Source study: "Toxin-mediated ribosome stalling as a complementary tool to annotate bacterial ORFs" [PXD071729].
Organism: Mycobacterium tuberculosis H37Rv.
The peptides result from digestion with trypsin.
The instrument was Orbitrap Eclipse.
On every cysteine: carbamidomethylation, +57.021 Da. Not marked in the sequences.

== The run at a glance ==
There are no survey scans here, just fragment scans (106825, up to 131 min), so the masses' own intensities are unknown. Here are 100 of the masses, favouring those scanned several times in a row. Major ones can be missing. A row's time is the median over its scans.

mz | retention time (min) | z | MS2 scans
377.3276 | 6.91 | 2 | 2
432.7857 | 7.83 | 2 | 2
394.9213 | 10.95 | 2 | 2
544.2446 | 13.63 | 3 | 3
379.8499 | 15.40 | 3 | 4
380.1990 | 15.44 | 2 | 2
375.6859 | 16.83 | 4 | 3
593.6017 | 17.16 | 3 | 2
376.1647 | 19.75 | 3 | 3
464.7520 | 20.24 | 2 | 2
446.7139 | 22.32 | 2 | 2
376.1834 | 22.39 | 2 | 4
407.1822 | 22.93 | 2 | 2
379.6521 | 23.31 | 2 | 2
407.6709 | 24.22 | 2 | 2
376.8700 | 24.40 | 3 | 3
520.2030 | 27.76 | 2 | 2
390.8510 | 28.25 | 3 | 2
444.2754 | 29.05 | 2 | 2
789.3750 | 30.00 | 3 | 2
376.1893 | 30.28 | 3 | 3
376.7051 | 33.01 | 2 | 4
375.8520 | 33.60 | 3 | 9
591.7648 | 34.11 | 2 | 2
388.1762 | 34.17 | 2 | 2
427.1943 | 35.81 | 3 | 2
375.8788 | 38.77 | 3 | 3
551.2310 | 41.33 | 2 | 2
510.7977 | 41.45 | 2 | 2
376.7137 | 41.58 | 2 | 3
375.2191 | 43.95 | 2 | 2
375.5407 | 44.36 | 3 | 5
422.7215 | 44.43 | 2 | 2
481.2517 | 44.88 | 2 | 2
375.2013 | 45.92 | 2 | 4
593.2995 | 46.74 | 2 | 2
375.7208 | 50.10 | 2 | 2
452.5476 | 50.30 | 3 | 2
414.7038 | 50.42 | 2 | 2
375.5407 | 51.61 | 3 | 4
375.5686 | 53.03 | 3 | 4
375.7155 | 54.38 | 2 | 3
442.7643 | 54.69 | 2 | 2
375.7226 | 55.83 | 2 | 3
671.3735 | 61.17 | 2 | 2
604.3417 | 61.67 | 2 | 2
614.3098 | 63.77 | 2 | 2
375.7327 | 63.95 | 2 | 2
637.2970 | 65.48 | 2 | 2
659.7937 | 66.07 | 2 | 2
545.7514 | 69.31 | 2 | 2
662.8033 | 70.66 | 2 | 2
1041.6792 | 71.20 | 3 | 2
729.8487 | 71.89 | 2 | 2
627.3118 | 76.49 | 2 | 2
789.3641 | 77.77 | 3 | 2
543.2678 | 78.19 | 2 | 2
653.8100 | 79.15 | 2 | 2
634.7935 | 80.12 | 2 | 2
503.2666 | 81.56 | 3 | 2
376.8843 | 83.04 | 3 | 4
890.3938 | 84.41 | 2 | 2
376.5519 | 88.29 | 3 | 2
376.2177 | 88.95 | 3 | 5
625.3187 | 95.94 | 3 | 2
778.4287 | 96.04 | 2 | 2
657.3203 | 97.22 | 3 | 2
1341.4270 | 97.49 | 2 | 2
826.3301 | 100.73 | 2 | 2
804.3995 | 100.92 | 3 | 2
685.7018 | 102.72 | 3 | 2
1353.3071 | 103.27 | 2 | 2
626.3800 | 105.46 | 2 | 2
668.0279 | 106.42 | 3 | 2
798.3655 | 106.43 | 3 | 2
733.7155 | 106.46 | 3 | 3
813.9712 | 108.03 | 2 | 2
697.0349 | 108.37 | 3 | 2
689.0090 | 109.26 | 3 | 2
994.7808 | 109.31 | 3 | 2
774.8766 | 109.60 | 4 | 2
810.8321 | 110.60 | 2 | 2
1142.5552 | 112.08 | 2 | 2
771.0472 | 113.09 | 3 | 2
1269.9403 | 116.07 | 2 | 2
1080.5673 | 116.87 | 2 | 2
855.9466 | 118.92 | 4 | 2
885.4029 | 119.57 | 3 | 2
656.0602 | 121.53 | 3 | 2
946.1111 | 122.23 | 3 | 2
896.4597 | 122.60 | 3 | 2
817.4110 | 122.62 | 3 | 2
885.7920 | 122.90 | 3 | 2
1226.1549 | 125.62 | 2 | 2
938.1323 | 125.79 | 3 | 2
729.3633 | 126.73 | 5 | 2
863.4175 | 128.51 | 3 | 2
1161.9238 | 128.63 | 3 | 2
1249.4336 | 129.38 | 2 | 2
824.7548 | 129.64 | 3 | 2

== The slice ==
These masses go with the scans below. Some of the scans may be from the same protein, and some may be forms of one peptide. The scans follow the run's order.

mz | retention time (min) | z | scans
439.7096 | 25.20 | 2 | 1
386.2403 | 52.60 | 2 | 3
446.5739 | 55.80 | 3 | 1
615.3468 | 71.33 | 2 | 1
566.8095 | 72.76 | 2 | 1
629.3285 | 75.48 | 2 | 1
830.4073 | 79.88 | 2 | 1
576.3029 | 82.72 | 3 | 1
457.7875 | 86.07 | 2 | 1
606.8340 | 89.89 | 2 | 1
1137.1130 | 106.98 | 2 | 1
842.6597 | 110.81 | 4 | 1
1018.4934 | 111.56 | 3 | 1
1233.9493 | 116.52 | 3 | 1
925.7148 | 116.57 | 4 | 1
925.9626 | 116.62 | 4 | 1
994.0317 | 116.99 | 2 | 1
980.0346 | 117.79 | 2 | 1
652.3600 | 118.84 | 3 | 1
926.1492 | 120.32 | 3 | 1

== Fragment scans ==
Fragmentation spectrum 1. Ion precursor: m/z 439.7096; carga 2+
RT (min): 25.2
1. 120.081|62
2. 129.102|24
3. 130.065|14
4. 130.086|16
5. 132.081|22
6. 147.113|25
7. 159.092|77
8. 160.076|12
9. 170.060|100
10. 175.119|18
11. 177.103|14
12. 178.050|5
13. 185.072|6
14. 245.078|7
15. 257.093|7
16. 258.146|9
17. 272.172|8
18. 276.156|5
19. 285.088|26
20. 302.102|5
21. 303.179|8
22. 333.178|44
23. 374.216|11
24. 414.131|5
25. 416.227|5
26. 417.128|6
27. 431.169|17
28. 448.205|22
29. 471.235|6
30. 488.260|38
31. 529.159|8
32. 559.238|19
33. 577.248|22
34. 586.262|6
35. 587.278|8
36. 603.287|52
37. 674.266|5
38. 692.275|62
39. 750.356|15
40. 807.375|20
Leading candidate: AGFDNAQR
Chance of being right: 99%
Peaks accounted for: 120.08 Imm-F, 603.29 y5, 488.26 y4, 807.38 y7, 175.12 y1, 750.36 y6, 374.22 y3, 303.18 y2, 586.26 y5-NH3, 471.24 y4-NH3
Further peaks fit a co-eluting peptide: WDEDGEK (2+, m/z 439.68): 147.11 y1, 276.16 y2, 333.18 y3, 448.21 y4, 577.25 y5, 692.28 y6

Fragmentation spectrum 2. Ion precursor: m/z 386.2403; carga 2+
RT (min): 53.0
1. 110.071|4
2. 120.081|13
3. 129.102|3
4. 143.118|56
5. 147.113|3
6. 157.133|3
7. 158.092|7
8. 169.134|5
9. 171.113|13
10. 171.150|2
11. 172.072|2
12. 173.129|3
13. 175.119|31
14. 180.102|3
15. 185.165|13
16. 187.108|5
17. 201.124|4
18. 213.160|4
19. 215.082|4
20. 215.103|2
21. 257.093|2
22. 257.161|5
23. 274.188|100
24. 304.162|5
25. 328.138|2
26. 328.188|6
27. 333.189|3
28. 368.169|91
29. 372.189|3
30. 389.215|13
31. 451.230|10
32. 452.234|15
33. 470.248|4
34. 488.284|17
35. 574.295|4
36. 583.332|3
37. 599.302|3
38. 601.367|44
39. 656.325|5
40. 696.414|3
Leading candidate: AVLVDVR
Chance of being right: 99%
Peaks accounted for: 274.19 y2, 143.12 a2, 601.37 y5, 175.12 y1, 488.28 y4, 389.22 y3, 171.11 b2, 185.17 int(VL-CO), 158.09 y1-NH3, 328.19 int(LVD), 257.16 y2-NH3, 187.11 int(VD-CO), 213.16 int(VL), 372.19 y3-NH3, 215.10 int(VD)

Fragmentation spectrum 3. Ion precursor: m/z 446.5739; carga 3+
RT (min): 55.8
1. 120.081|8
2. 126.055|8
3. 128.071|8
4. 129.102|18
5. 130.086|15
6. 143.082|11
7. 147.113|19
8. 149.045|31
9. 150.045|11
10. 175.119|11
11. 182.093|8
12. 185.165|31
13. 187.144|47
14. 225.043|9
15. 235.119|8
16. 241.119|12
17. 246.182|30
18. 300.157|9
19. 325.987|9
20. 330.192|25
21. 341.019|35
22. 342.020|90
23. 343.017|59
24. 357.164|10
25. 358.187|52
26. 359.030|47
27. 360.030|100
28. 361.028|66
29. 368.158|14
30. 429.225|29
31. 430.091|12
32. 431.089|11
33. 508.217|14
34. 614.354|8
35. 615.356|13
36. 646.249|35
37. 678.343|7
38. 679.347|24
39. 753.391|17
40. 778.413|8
Leading candidate: TIADLAPHSADVK
Chance of being right: 90%
Peaks accounted for: 187.14 a2, 246.18 y2, 147.11 y1, 129.10 y1-H2O, 753.39 y7, 130.09 y1-NH3

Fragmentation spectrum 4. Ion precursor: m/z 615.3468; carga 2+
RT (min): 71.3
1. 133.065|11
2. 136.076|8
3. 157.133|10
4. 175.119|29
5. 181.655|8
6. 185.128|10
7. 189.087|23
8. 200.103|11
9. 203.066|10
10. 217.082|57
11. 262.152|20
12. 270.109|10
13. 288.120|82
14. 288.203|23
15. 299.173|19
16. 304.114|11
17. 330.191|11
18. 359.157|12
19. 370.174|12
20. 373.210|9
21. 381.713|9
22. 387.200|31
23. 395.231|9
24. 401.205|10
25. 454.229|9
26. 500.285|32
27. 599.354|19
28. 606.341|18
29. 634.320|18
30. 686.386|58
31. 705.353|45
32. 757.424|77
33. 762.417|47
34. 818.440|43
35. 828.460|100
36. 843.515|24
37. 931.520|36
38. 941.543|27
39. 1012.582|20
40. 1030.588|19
Leading candidate: QAVILASGLDSR
Chance of being right: 99%
Peaks accounted for: 705.35 y7, 818.44 y8, 931.52 y9, 175.12 y1, 1012.58 y10-H2O, 262.15 y2, 299.17 b3, 1030.59 y10, 606.34 precursor-H2O²⁺, 634.32 y6, 200.10 b2, 401.21 y8-NH3²⁺, 395.23 b4-NH3
Further peaks fit a co-eluting peptide: SEALAASVLPDR (2+, m/z 614.83): 217.08 b2, 288.12 b3, 387.20 y3, 500.29 y4, 599.35 y5, 686.39 y6, 757.42 y7, 828.46 y8, 941.54 y9

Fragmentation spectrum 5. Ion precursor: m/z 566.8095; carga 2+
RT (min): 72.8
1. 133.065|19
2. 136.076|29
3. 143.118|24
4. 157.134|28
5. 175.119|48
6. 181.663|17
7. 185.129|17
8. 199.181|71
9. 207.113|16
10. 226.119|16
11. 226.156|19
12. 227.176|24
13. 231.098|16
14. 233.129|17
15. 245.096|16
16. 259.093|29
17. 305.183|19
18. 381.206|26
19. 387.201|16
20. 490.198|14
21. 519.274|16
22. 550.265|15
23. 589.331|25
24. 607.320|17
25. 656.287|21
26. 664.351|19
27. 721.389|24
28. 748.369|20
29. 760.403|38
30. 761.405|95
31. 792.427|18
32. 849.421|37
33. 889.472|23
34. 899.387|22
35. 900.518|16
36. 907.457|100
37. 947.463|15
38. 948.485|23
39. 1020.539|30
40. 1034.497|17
Leading candidate: ALVNQGFLDR
Chance of being right: 90%
Peaks accounted for: 175.12 y1, 849.42 y7, 157.13 a2, 948.49 y8, 607.32 y5, 185.13 b2
Further peaks fit a co-eluting peptide: ILDATMAIASK (2+, m/z 567.32): 227.18 b2, 305.18 y3, 721.39 y7, 792.43 y8, 907.46 y9, 1020.54 y10

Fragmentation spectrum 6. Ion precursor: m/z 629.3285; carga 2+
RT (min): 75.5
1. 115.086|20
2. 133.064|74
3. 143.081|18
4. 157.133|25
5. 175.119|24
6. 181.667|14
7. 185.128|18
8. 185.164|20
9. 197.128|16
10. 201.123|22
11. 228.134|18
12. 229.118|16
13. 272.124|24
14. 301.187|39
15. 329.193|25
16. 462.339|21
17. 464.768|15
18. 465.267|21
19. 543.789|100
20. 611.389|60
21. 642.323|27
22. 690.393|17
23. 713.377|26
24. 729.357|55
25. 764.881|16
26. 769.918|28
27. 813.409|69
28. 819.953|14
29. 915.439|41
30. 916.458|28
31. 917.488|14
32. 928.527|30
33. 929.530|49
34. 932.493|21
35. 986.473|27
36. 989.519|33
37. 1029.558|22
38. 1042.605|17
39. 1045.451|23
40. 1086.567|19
Leading candidate: ALEVLDNAMPGK
Chance of being right: 60%
Peaks accounted for: 301.19 y3, 157.13 a2, 185.13 b2

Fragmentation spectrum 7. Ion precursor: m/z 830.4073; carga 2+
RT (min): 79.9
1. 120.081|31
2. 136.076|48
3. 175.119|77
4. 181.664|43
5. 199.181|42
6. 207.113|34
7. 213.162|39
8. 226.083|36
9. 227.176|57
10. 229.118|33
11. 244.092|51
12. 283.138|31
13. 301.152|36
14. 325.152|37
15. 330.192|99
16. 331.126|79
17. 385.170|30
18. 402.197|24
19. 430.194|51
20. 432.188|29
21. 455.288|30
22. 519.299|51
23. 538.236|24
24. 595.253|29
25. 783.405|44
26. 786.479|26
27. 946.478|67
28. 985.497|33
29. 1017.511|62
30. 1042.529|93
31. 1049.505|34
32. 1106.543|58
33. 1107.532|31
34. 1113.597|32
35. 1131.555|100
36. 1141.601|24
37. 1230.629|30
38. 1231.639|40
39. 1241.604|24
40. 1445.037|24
Leading candidate: VSNEVNAYTYCLVK
Chance of being right: 99%
Peaks accounted for: 1131.56 y9, 331.13 int(SNE), 946.48 y7, 1017.51 y8, 519.30 y4, 430.19 b4, 136.08 Imm-Y, 783.41 y6, 1231.64 y10 13C, 301.15 b3, 283.14 b3-H2O, 1230.63 y10, 538.24 int(TYCL)

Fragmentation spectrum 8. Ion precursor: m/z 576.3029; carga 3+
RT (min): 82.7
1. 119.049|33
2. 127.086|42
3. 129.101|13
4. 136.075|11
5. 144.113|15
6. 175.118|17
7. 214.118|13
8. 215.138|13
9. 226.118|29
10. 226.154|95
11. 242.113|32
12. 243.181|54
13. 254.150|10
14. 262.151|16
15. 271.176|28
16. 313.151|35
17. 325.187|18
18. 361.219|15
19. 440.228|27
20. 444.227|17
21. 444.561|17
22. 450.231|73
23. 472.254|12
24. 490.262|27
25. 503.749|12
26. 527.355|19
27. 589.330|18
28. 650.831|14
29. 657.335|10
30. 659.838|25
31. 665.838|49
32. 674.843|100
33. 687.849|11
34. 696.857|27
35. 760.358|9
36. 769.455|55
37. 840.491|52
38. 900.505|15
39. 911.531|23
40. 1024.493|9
Leading candidate: no confident match

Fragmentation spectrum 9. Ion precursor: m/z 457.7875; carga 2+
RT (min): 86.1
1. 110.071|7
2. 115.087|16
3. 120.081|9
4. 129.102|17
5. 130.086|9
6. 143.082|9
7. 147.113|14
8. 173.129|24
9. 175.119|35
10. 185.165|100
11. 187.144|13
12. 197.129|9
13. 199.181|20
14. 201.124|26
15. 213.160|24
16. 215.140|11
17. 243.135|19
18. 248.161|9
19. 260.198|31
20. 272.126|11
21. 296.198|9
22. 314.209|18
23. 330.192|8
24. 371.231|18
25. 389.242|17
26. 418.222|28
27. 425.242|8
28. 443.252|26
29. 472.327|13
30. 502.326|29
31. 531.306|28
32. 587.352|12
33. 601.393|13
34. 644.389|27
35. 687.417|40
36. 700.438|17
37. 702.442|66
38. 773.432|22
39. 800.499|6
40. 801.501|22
Leading candidate: LTLDVVVR
Chance of being right: 99%
Peaks accounted for: 175.12 y1, 443.25 b4, 700.44 y6, 187.14 a2, 472.33 y4, 587.35 y5, 215.14 b2, 197.13 b2-H2O, 425.24 b4-H2O
Further peaks fit a co-eluting peptide: LVTVIELK (2+, m/z 457.80): 147.11 y1, 213.16 b2, 260.20 y2, 314.21 b3, 389.24 y3, 502.33 y4, 601.39 y5, 702.44 y6

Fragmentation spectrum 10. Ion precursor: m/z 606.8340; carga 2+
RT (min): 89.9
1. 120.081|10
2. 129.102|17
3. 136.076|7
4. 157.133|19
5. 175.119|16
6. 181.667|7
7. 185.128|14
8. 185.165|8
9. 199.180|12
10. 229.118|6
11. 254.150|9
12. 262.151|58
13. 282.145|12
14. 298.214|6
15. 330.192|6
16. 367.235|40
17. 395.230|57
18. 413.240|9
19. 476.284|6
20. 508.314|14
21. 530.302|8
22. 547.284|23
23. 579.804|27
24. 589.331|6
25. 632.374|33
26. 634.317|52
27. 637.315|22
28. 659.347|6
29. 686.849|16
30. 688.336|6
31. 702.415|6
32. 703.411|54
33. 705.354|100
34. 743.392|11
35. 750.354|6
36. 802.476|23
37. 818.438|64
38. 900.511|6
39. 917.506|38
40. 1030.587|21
Relative to scan 4, the neutral mass is about 17.03 Da lighter. Recurring here: scan 4's y1, y2, y6, y7, y8 and y10. Shifted by that mass: that scan's b3 to 282.15.
Leading candidate: [-17.0265]-QAVILASGLDSR
Chance of being right: 99%
Peaks accounted for: 705.35 y7, 818.44 y8, 262.15 y2, 395.23 b4, 634.32 y6, 367.24 a4, 547.28 y5, 1030.59 y10, 157.13 int(LA-CO), 175.12 y1, 508.31 b5, 185.13 int(LA), 282.15 b3, 254.15 a3, 229.12 int(LD), 298.21 int(ILA)

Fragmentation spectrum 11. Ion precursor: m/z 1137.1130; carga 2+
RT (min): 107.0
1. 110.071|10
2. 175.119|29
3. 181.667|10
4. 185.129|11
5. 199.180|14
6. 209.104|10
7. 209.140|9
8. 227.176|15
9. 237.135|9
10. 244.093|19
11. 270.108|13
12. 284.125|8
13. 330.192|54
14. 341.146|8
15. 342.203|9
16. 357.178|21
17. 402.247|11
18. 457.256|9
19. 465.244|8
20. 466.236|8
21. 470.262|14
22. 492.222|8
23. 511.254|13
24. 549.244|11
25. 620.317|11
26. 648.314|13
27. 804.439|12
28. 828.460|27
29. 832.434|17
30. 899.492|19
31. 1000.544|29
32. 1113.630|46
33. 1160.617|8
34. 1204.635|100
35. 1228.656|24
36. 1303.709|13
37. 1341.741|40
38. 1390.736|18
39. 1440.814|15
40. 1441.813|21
Leading candidate: LLDQITAQSVPGSQFATEVLR
Chance of being right: 90%
Peaks accounted for: 1204.64 y11, 175.12 y1, 357.18 int(LDQ), 1390.74 y13, 227.18 b2, 470.26 b4, 199.18 a2, 1303.71 y12, 342.20 b3
Further peaks fit a co-eluting peptide: IAVGPDAAHVLDITAPISENIR (2+, m/z 1136.62): 185.13 b2, 402.25 y3, 828.46 y7, 832.43 b9, 899.49 y8, 1000.54 y9, 1113.63 y10, 1228.66 y11, 1341.74 y12, 1440.81 y13

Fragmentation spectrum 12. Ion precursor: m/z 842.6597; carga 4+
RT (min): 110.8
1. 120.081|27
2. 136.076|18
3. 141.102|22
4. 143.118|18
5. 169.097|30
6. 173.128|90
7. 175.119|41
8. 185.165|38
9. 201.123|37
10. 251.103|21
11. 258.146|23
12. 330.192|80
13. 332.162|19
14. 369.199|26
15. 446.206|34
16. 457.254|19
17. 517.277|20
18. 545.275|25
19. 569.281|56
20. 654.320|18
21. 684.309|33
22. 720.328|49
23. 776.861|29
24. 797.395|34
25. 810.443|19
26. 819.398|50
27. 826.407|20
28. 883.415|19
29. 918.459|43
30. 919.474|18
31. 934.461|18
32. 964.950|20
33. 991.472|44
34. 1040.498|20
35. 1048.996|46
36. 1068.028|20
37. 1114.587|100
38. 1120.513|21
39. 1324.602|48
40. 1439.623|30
Leading candidate: SIGAAEVATEAGITPAYNVLDGFEGHLDAEGHR
Chance of being right: 99%
Peaks accounted for: 173.13 a2, 569.28 y5, 720.33 y13²⁺, 1324.60 y12, 1049.00 y19²⁺, 991.47 y9, 175.12 y1, 201.12 b2, 797.40 y7, 446.21 int(PAYN), 684.31 y6, 169.10 int(PA), 1439.62 y13, 776.86 y14²⁺, 120.08 Imm-F, 369.20 y3, 545.28 int(PAYNV), 258.15 b3, 141.10 int(PA-CO), 1120.51 y10, 964.95 y17²⁺, 332.16 int(PAY), 883.42 y16²⁺, 136.08 Imm-Y, 934.46 y8

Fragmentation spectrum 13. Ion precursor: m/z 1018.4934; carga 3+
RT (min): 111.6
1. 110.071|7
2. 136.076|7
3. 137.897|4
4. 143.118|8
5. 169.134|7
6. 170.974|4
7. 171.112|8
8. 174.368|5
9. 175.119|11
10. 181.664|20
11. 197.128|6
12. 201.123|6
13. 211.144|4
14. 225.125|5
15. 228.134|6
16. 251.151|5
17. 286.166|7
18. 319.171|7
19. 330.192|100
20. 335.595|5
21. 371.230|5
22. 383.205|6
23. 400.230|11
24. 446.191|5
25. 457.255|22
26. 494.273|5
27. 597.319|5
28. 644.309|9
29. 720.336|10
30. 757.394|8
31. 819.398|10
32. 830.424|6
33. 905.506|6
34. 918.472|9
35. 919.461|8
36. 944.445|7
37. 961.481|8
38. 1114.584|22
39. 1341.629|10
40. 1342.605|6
Leading candidate: HLTYEIFGPPGTVADISYFDVNSEPQR isolated at M+1
Chance of being right: 90%
Peaks accounted for: 400.23 y3, 175.12 y1, 1341.63 y11, 644.31 b5, 757.39 b6, 961.48 b8, 944.45 y8, 136.08 Imm-Y, 110.07 Imm-H, 1342.61 y24-NH3²⁺, 383.21 y3-NH3, 251.15 b2

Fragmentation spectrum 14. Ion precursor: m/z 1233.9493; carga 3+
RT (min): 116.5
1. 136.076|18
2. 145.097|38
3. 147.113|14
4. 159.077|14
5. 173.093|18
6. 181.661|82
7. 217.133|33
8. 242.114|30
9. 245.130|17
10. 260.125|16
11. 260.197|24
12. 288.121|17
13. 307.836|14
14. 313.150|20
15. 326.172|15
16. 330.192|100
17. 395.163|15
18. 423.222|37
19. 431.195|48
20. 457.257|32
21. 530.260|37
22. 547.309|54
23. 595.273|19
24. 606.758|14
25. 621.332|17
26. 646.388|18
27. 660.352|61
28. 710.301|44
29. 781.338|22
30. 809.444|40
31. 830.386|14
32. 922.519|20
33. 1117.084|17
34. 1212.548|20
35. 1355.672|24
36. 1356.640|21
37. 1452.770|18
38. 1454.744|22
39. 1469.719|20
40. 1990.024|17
Leading candidate: TASASTTDLLAEHGLPPIDGDDAPFGEVIYVSAELK
Chance of being right: 60%
Peaks accounted for: 547.31 y5, 431.20 int(DAPF), 809.44 y7, 145.10 a2, 423.22 int(PPID), 530.26 int(PFGEV), 242.11 b3-H2O, 260.20 y2, 922.52 y8, 313.15 b4-H2O, 595.27 int(PPIDGD), 136.08 Imm-Y, 646.39 y6, 173.09 b2, 288.12 int(SAE), 260.13 b3, 326.17 int(PID), 147.11 y1, 830.39 b9-H2O

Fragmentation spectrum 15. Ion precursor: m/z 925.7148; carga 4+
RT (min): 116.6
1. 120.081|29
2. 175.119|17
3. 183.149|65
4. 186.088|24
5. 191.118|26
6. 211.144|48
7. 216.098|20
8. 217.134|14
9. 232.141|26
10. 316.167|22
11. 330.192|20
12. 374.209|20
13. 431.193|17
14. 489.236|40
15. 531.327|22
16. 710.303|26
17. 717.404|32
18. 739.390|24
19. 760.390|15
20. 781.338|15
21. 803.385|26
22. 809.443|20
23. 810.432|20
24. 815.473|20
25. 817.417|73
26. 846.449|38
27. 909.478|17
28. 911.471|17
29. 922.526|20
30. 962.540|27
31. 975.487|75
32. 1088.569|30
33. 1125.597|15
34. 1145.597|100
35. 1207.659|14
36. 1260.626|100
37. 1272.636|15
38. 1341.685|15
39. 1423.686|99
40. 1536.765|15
Leading candidate: TASASTTDLLAEHGLPPIDGDDAPFGEVIYVSAELK
Chance of being right: 60%
Peaks accounted for: 120.08 Imm-F, 810.43 y15-H2O²⁺, 809.44 y7, 922.53 y8, 1207.66 y11
Further peaks fit a co-eluting peptide: AFPLYDGLEEWSLVGR (2+, m/z 926.47): 175.12 y1, 232.14 y2, 316.17 b3, 531.33 y5, 717.40 y6, 846.45 y7, 975.49 y8, 1088.57 y9, 1145.60 y10, 1260.63 y11, 1423.69 y12, 1536.77 y13

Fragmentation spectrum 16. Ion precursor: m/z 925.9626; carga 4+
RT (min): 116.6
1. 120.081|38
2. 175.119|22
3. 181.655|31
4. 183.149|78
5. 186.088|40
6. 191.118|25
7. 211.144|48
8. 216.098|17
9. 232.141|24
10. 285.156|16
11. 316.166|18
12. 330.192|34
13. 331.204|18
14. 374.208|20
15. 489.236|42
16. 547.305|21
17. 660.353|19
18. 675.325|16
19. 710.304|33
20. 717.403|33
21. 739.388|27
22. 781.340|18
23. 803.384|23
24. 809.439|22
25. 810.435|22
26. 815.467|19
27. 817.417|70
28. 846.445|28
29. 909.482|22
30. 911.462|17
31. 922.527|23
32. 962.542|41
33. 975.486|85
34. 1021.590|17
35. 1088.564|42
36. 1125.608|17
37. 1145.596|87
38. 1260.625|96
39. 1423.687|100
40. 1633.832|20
Leading candidate: TASASTTDLLAEHGLPPIDGDDAPFGEVIYVSAELK isolated at M+1
Chance of being right: 60%
Peaks accounted for: 120.08 Imm-F, 922.53 y8, 810.44 y15-H2O²⁺, 809.44 y7, 547.31 y5, 1021.59 y9

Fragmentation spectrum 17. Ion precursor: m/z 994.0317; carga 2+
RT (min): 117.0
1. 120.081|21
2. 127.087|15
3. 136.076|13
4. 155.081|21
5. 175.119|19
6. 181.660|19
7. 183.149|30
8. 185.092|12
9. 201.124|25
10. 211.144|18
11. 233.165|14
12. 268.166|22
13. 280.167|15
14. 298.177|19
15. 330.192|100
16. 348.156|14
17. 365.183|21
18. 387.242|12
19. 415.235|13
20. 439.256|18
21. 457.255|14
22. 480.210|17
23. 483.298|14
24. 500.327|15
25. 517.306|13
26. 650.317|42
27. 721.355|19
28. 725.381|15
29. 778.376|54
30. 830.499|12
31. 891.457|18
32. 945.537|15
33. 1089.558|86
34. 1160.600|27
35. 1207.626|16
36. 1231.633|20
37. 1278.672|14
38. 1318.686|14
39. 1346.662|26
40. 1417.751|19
Leading candidate: LFGPLLDAAPTLGAGLDW[+31.9898]K
Chance of being right: 90%
Peaks accounted for: 1089.56 y10, 778.38 y7, 650.32 y5, 183.15 int(PL-CO), 1160.60 y11, 1346.66 y13, 268.17 int(GPL), 120.08 Imm-F, 155.08 int(GP), 365.18 y2, 1231.63 y12, 721.36 y6, 211.14 int(PL), 439.26 int(PLLD), 891.46 y8, 480.21 y3, 127.09 int(GP-CO), 233.17 a2, 348.16 y2-NH3, 415.24 b4, 387.24 a4

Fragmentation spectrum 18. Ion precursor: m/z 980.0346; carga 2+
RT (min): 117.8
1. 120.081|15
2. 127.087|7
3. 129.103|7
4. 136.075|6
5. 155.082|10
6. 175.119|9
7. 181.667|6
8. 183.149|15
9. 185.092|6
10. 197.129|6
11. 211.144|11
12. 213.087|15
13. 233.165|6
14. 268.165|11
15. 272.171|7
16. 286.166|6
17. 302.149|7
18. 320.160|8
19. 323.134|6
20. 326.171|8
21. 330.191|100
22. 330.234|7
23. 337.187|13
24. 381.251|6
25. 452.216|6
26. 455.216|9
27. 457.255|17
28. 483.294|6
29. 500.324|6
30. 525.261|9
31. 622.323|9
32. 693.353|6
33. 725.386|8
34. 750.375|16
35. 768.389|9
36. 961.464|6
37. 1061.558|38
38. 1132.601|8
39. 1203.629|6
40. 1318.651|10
Against scan 17, the neutral mass is about 27.99 Da lighter. Moved by the same mass: that scan's y2 to 337.19, y3 to 452.22, y5 to 622.32, y6 to 693.35, y7 to 750.38.
Leading candidate: LFGPLLDAAPTLGAGLDW[+3.9949]K
Chance of being right: 90%
Peaks accounted for: 1061.56 y10, 750.38 y7, 120.08 Imm-F, 337.19 y2, 268.17 int(GPL), 1318.65 y13, 622.32 y5, 320.16 y2-NH3, 1132.60 y11, 129.10 y1-H2O, 302.15 int(FGP), 693.35 y6, 452.22 y3, 381.25 int(GPLL), 1203.63 y12, 233.17 a2

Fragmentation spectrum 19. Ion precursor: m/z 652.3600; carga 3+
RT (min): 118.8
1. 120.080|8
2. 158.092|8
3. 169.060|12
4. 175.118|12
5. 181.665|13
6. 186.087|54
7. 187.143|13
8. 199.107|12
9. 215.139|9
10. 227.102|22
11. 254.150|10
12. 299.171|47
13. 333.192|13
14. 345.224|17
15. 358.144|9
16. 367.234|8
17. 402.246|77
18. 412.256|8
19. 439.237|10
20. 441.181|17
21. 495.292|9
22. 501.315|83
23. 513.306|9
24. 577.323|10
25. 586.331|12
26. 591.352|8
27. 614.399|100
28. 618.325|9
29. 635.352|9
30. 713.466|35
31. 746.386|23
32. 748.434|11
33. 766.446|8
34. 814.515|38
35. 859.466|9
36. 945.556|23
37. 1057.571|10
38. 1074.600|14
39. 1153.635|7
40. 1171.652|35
Compared with scan 18, this peptide measures about 4.00 Da lighter. Shifted by that mass: scan 18's y2 to 333.19, y5 to 618.33, y7 to 746.39, y10 to 1057.57.
Leading candidate: LFGPLLDAAPTLGAGLDWK
Chance of being right: 90%
Peaks accounted for: 746.39 y7, 333.19 y2, 1057.57 y10, 618.33 y5, 859.47 y8, 120.08 Imm-F
Further peaks fit a co-eluting peptide: ANLLTLSAPEMTVLVGGLR (3+, m/z 652.37): 175.12 y1, 186.09 b2, 299.17 b3, 345.22 y3, 402.25 y4, 412.26 b4, 501.32 y5, 513.31 b5, 614.40 y6, 713.47 y7, 814.52 y8, 945.56 y9, 1074.60 y10, 1171.65 y11

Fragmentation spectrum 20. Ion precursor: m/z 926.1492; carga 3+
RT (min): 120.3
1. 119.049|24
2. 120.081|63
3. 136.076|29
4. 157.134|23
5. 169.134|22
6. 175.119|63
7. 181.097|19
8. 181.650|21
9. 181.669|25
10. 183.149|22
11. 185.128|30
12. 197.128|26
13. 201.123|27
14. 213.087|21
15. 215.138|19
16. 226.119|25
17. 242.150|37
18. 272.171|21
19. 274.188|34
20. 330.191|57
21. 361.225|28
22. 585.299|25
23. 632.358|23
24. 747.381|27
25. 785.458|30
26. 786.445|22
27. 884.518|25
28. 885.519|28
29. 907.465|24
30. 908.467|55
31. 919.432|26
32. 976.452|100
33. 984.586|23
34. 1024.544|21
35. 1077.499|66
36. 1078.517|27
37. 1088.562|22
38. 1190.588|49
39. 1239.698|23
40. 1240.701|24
Leading candidate: LAGFPATVTDIGDTLILTGGDDNMLVR isolated at M+1
Chance of being right: 90%
Peaks accounted for: 976.45 y9, 1077.50 y10, 120.08 Imm-F, 175.12 y1, 1190.59 y11, 242.15 b3, 274.19 y2, 185.13 b2, 201.12 int(TV), 747.38 y6, 919.43 y8, 197.13 int(TL-H2O), 157.13 a2, 632.36 y5, 215.14 int(TL)

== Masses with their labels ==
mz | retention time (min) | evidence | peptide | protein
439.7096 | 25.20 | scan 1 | AGFDNAQR | Rv0731c
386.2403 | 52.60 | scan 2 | AVLVDVR | purT
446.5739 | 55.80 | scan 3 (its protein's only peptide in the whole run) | TIADLAPHSADVK | proX (rests on one peptide)
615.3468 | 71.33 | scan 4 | QAVILASGLDSR | Rv0731c
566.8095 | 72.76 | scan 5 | ALVNQGFLDR | Rv0959 (or a close relative)
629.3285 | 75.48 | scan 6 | ALEVLDNAMPGK (uncertain) | rnc, if the peptide is right
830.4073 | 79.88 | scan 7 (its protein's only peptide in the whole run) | VSNEVNAYTYCLVK | mmpS4 (rests on one peptide)
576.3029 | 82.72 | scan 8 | not assigned | -
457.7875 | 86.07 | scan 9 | LTLDVVVR | ppnK
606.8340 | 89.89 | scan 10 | [-17.0265]-QAVILASGLDSR | Rv0731c
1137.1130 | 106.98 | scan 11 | LLDQITAQSVPGSQFATEVLR | Rv0731c
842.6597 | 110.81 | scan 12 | SIGAAEVATEAGITPAYNVLDGFEGHLDAEGHR | purT
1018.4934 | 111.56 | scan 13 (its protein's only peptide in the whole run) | HLTYEIFGPPGTVADISYFDVNSEPQR isolated at M+1 | mmpS4 (rests on one peptide)
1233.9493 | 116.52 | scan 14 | TASASTTDLLAEHGLPPIDGDDAPFGEVIYVSAELK (uncertain) | Rv0731c, if the peptide is right
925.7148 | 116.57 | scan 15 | TASASTTDLLAEHGLPPIDGDDAPFGEVIYVSAELK (uncertain) | Rv0731c, if the peptide is right
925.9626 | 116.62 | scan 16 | TASASTTDLLAEHGLPPIDGDDAPFGEVIYVSAELK isolated at M+1 (uncertain) | Rv0731c, if the peptide is right
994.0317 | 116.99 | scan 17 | LFGPLLDAAPTLGAGLDW[+31.9898]K | rnc
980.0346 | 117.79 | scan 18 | LFGPLLDAAPTLGAGLDW[+3.9949]K | rnc
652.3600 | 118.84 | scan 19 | LFGPLLDAAPTLGAGLDWK | rnc
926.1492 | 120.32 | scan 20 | LAGFPATVTDIGDTLILTGGDDNMLVR isolated at M+1 | pmmB

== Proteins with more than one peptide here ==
- Scans 1, 4, 10 and 11: 3 peptides of Putative S-adenosyl-L-methionine-dependent methyltransferase Rv0731c (Rv0731c, P9WFI5). These scans cover residues 108-119, 176-183 and 203-223 of its 318 residues. Scans 14, 15 and 16 may belong here too.
- Scans 2 and 12: 2 peptides of Phosphoribosylglycinamide formyltransferase (purT, A0A654TLG8). These scans cover residues 284-290 and 355-387 of its 402 residues.
- Scans 7 and 13: 2 peptides of Siderophore export accessory protein MmpS4 (mmpS4, P9WJS9). These scans cover residues 52-78 and 125-138 of its 140 residues.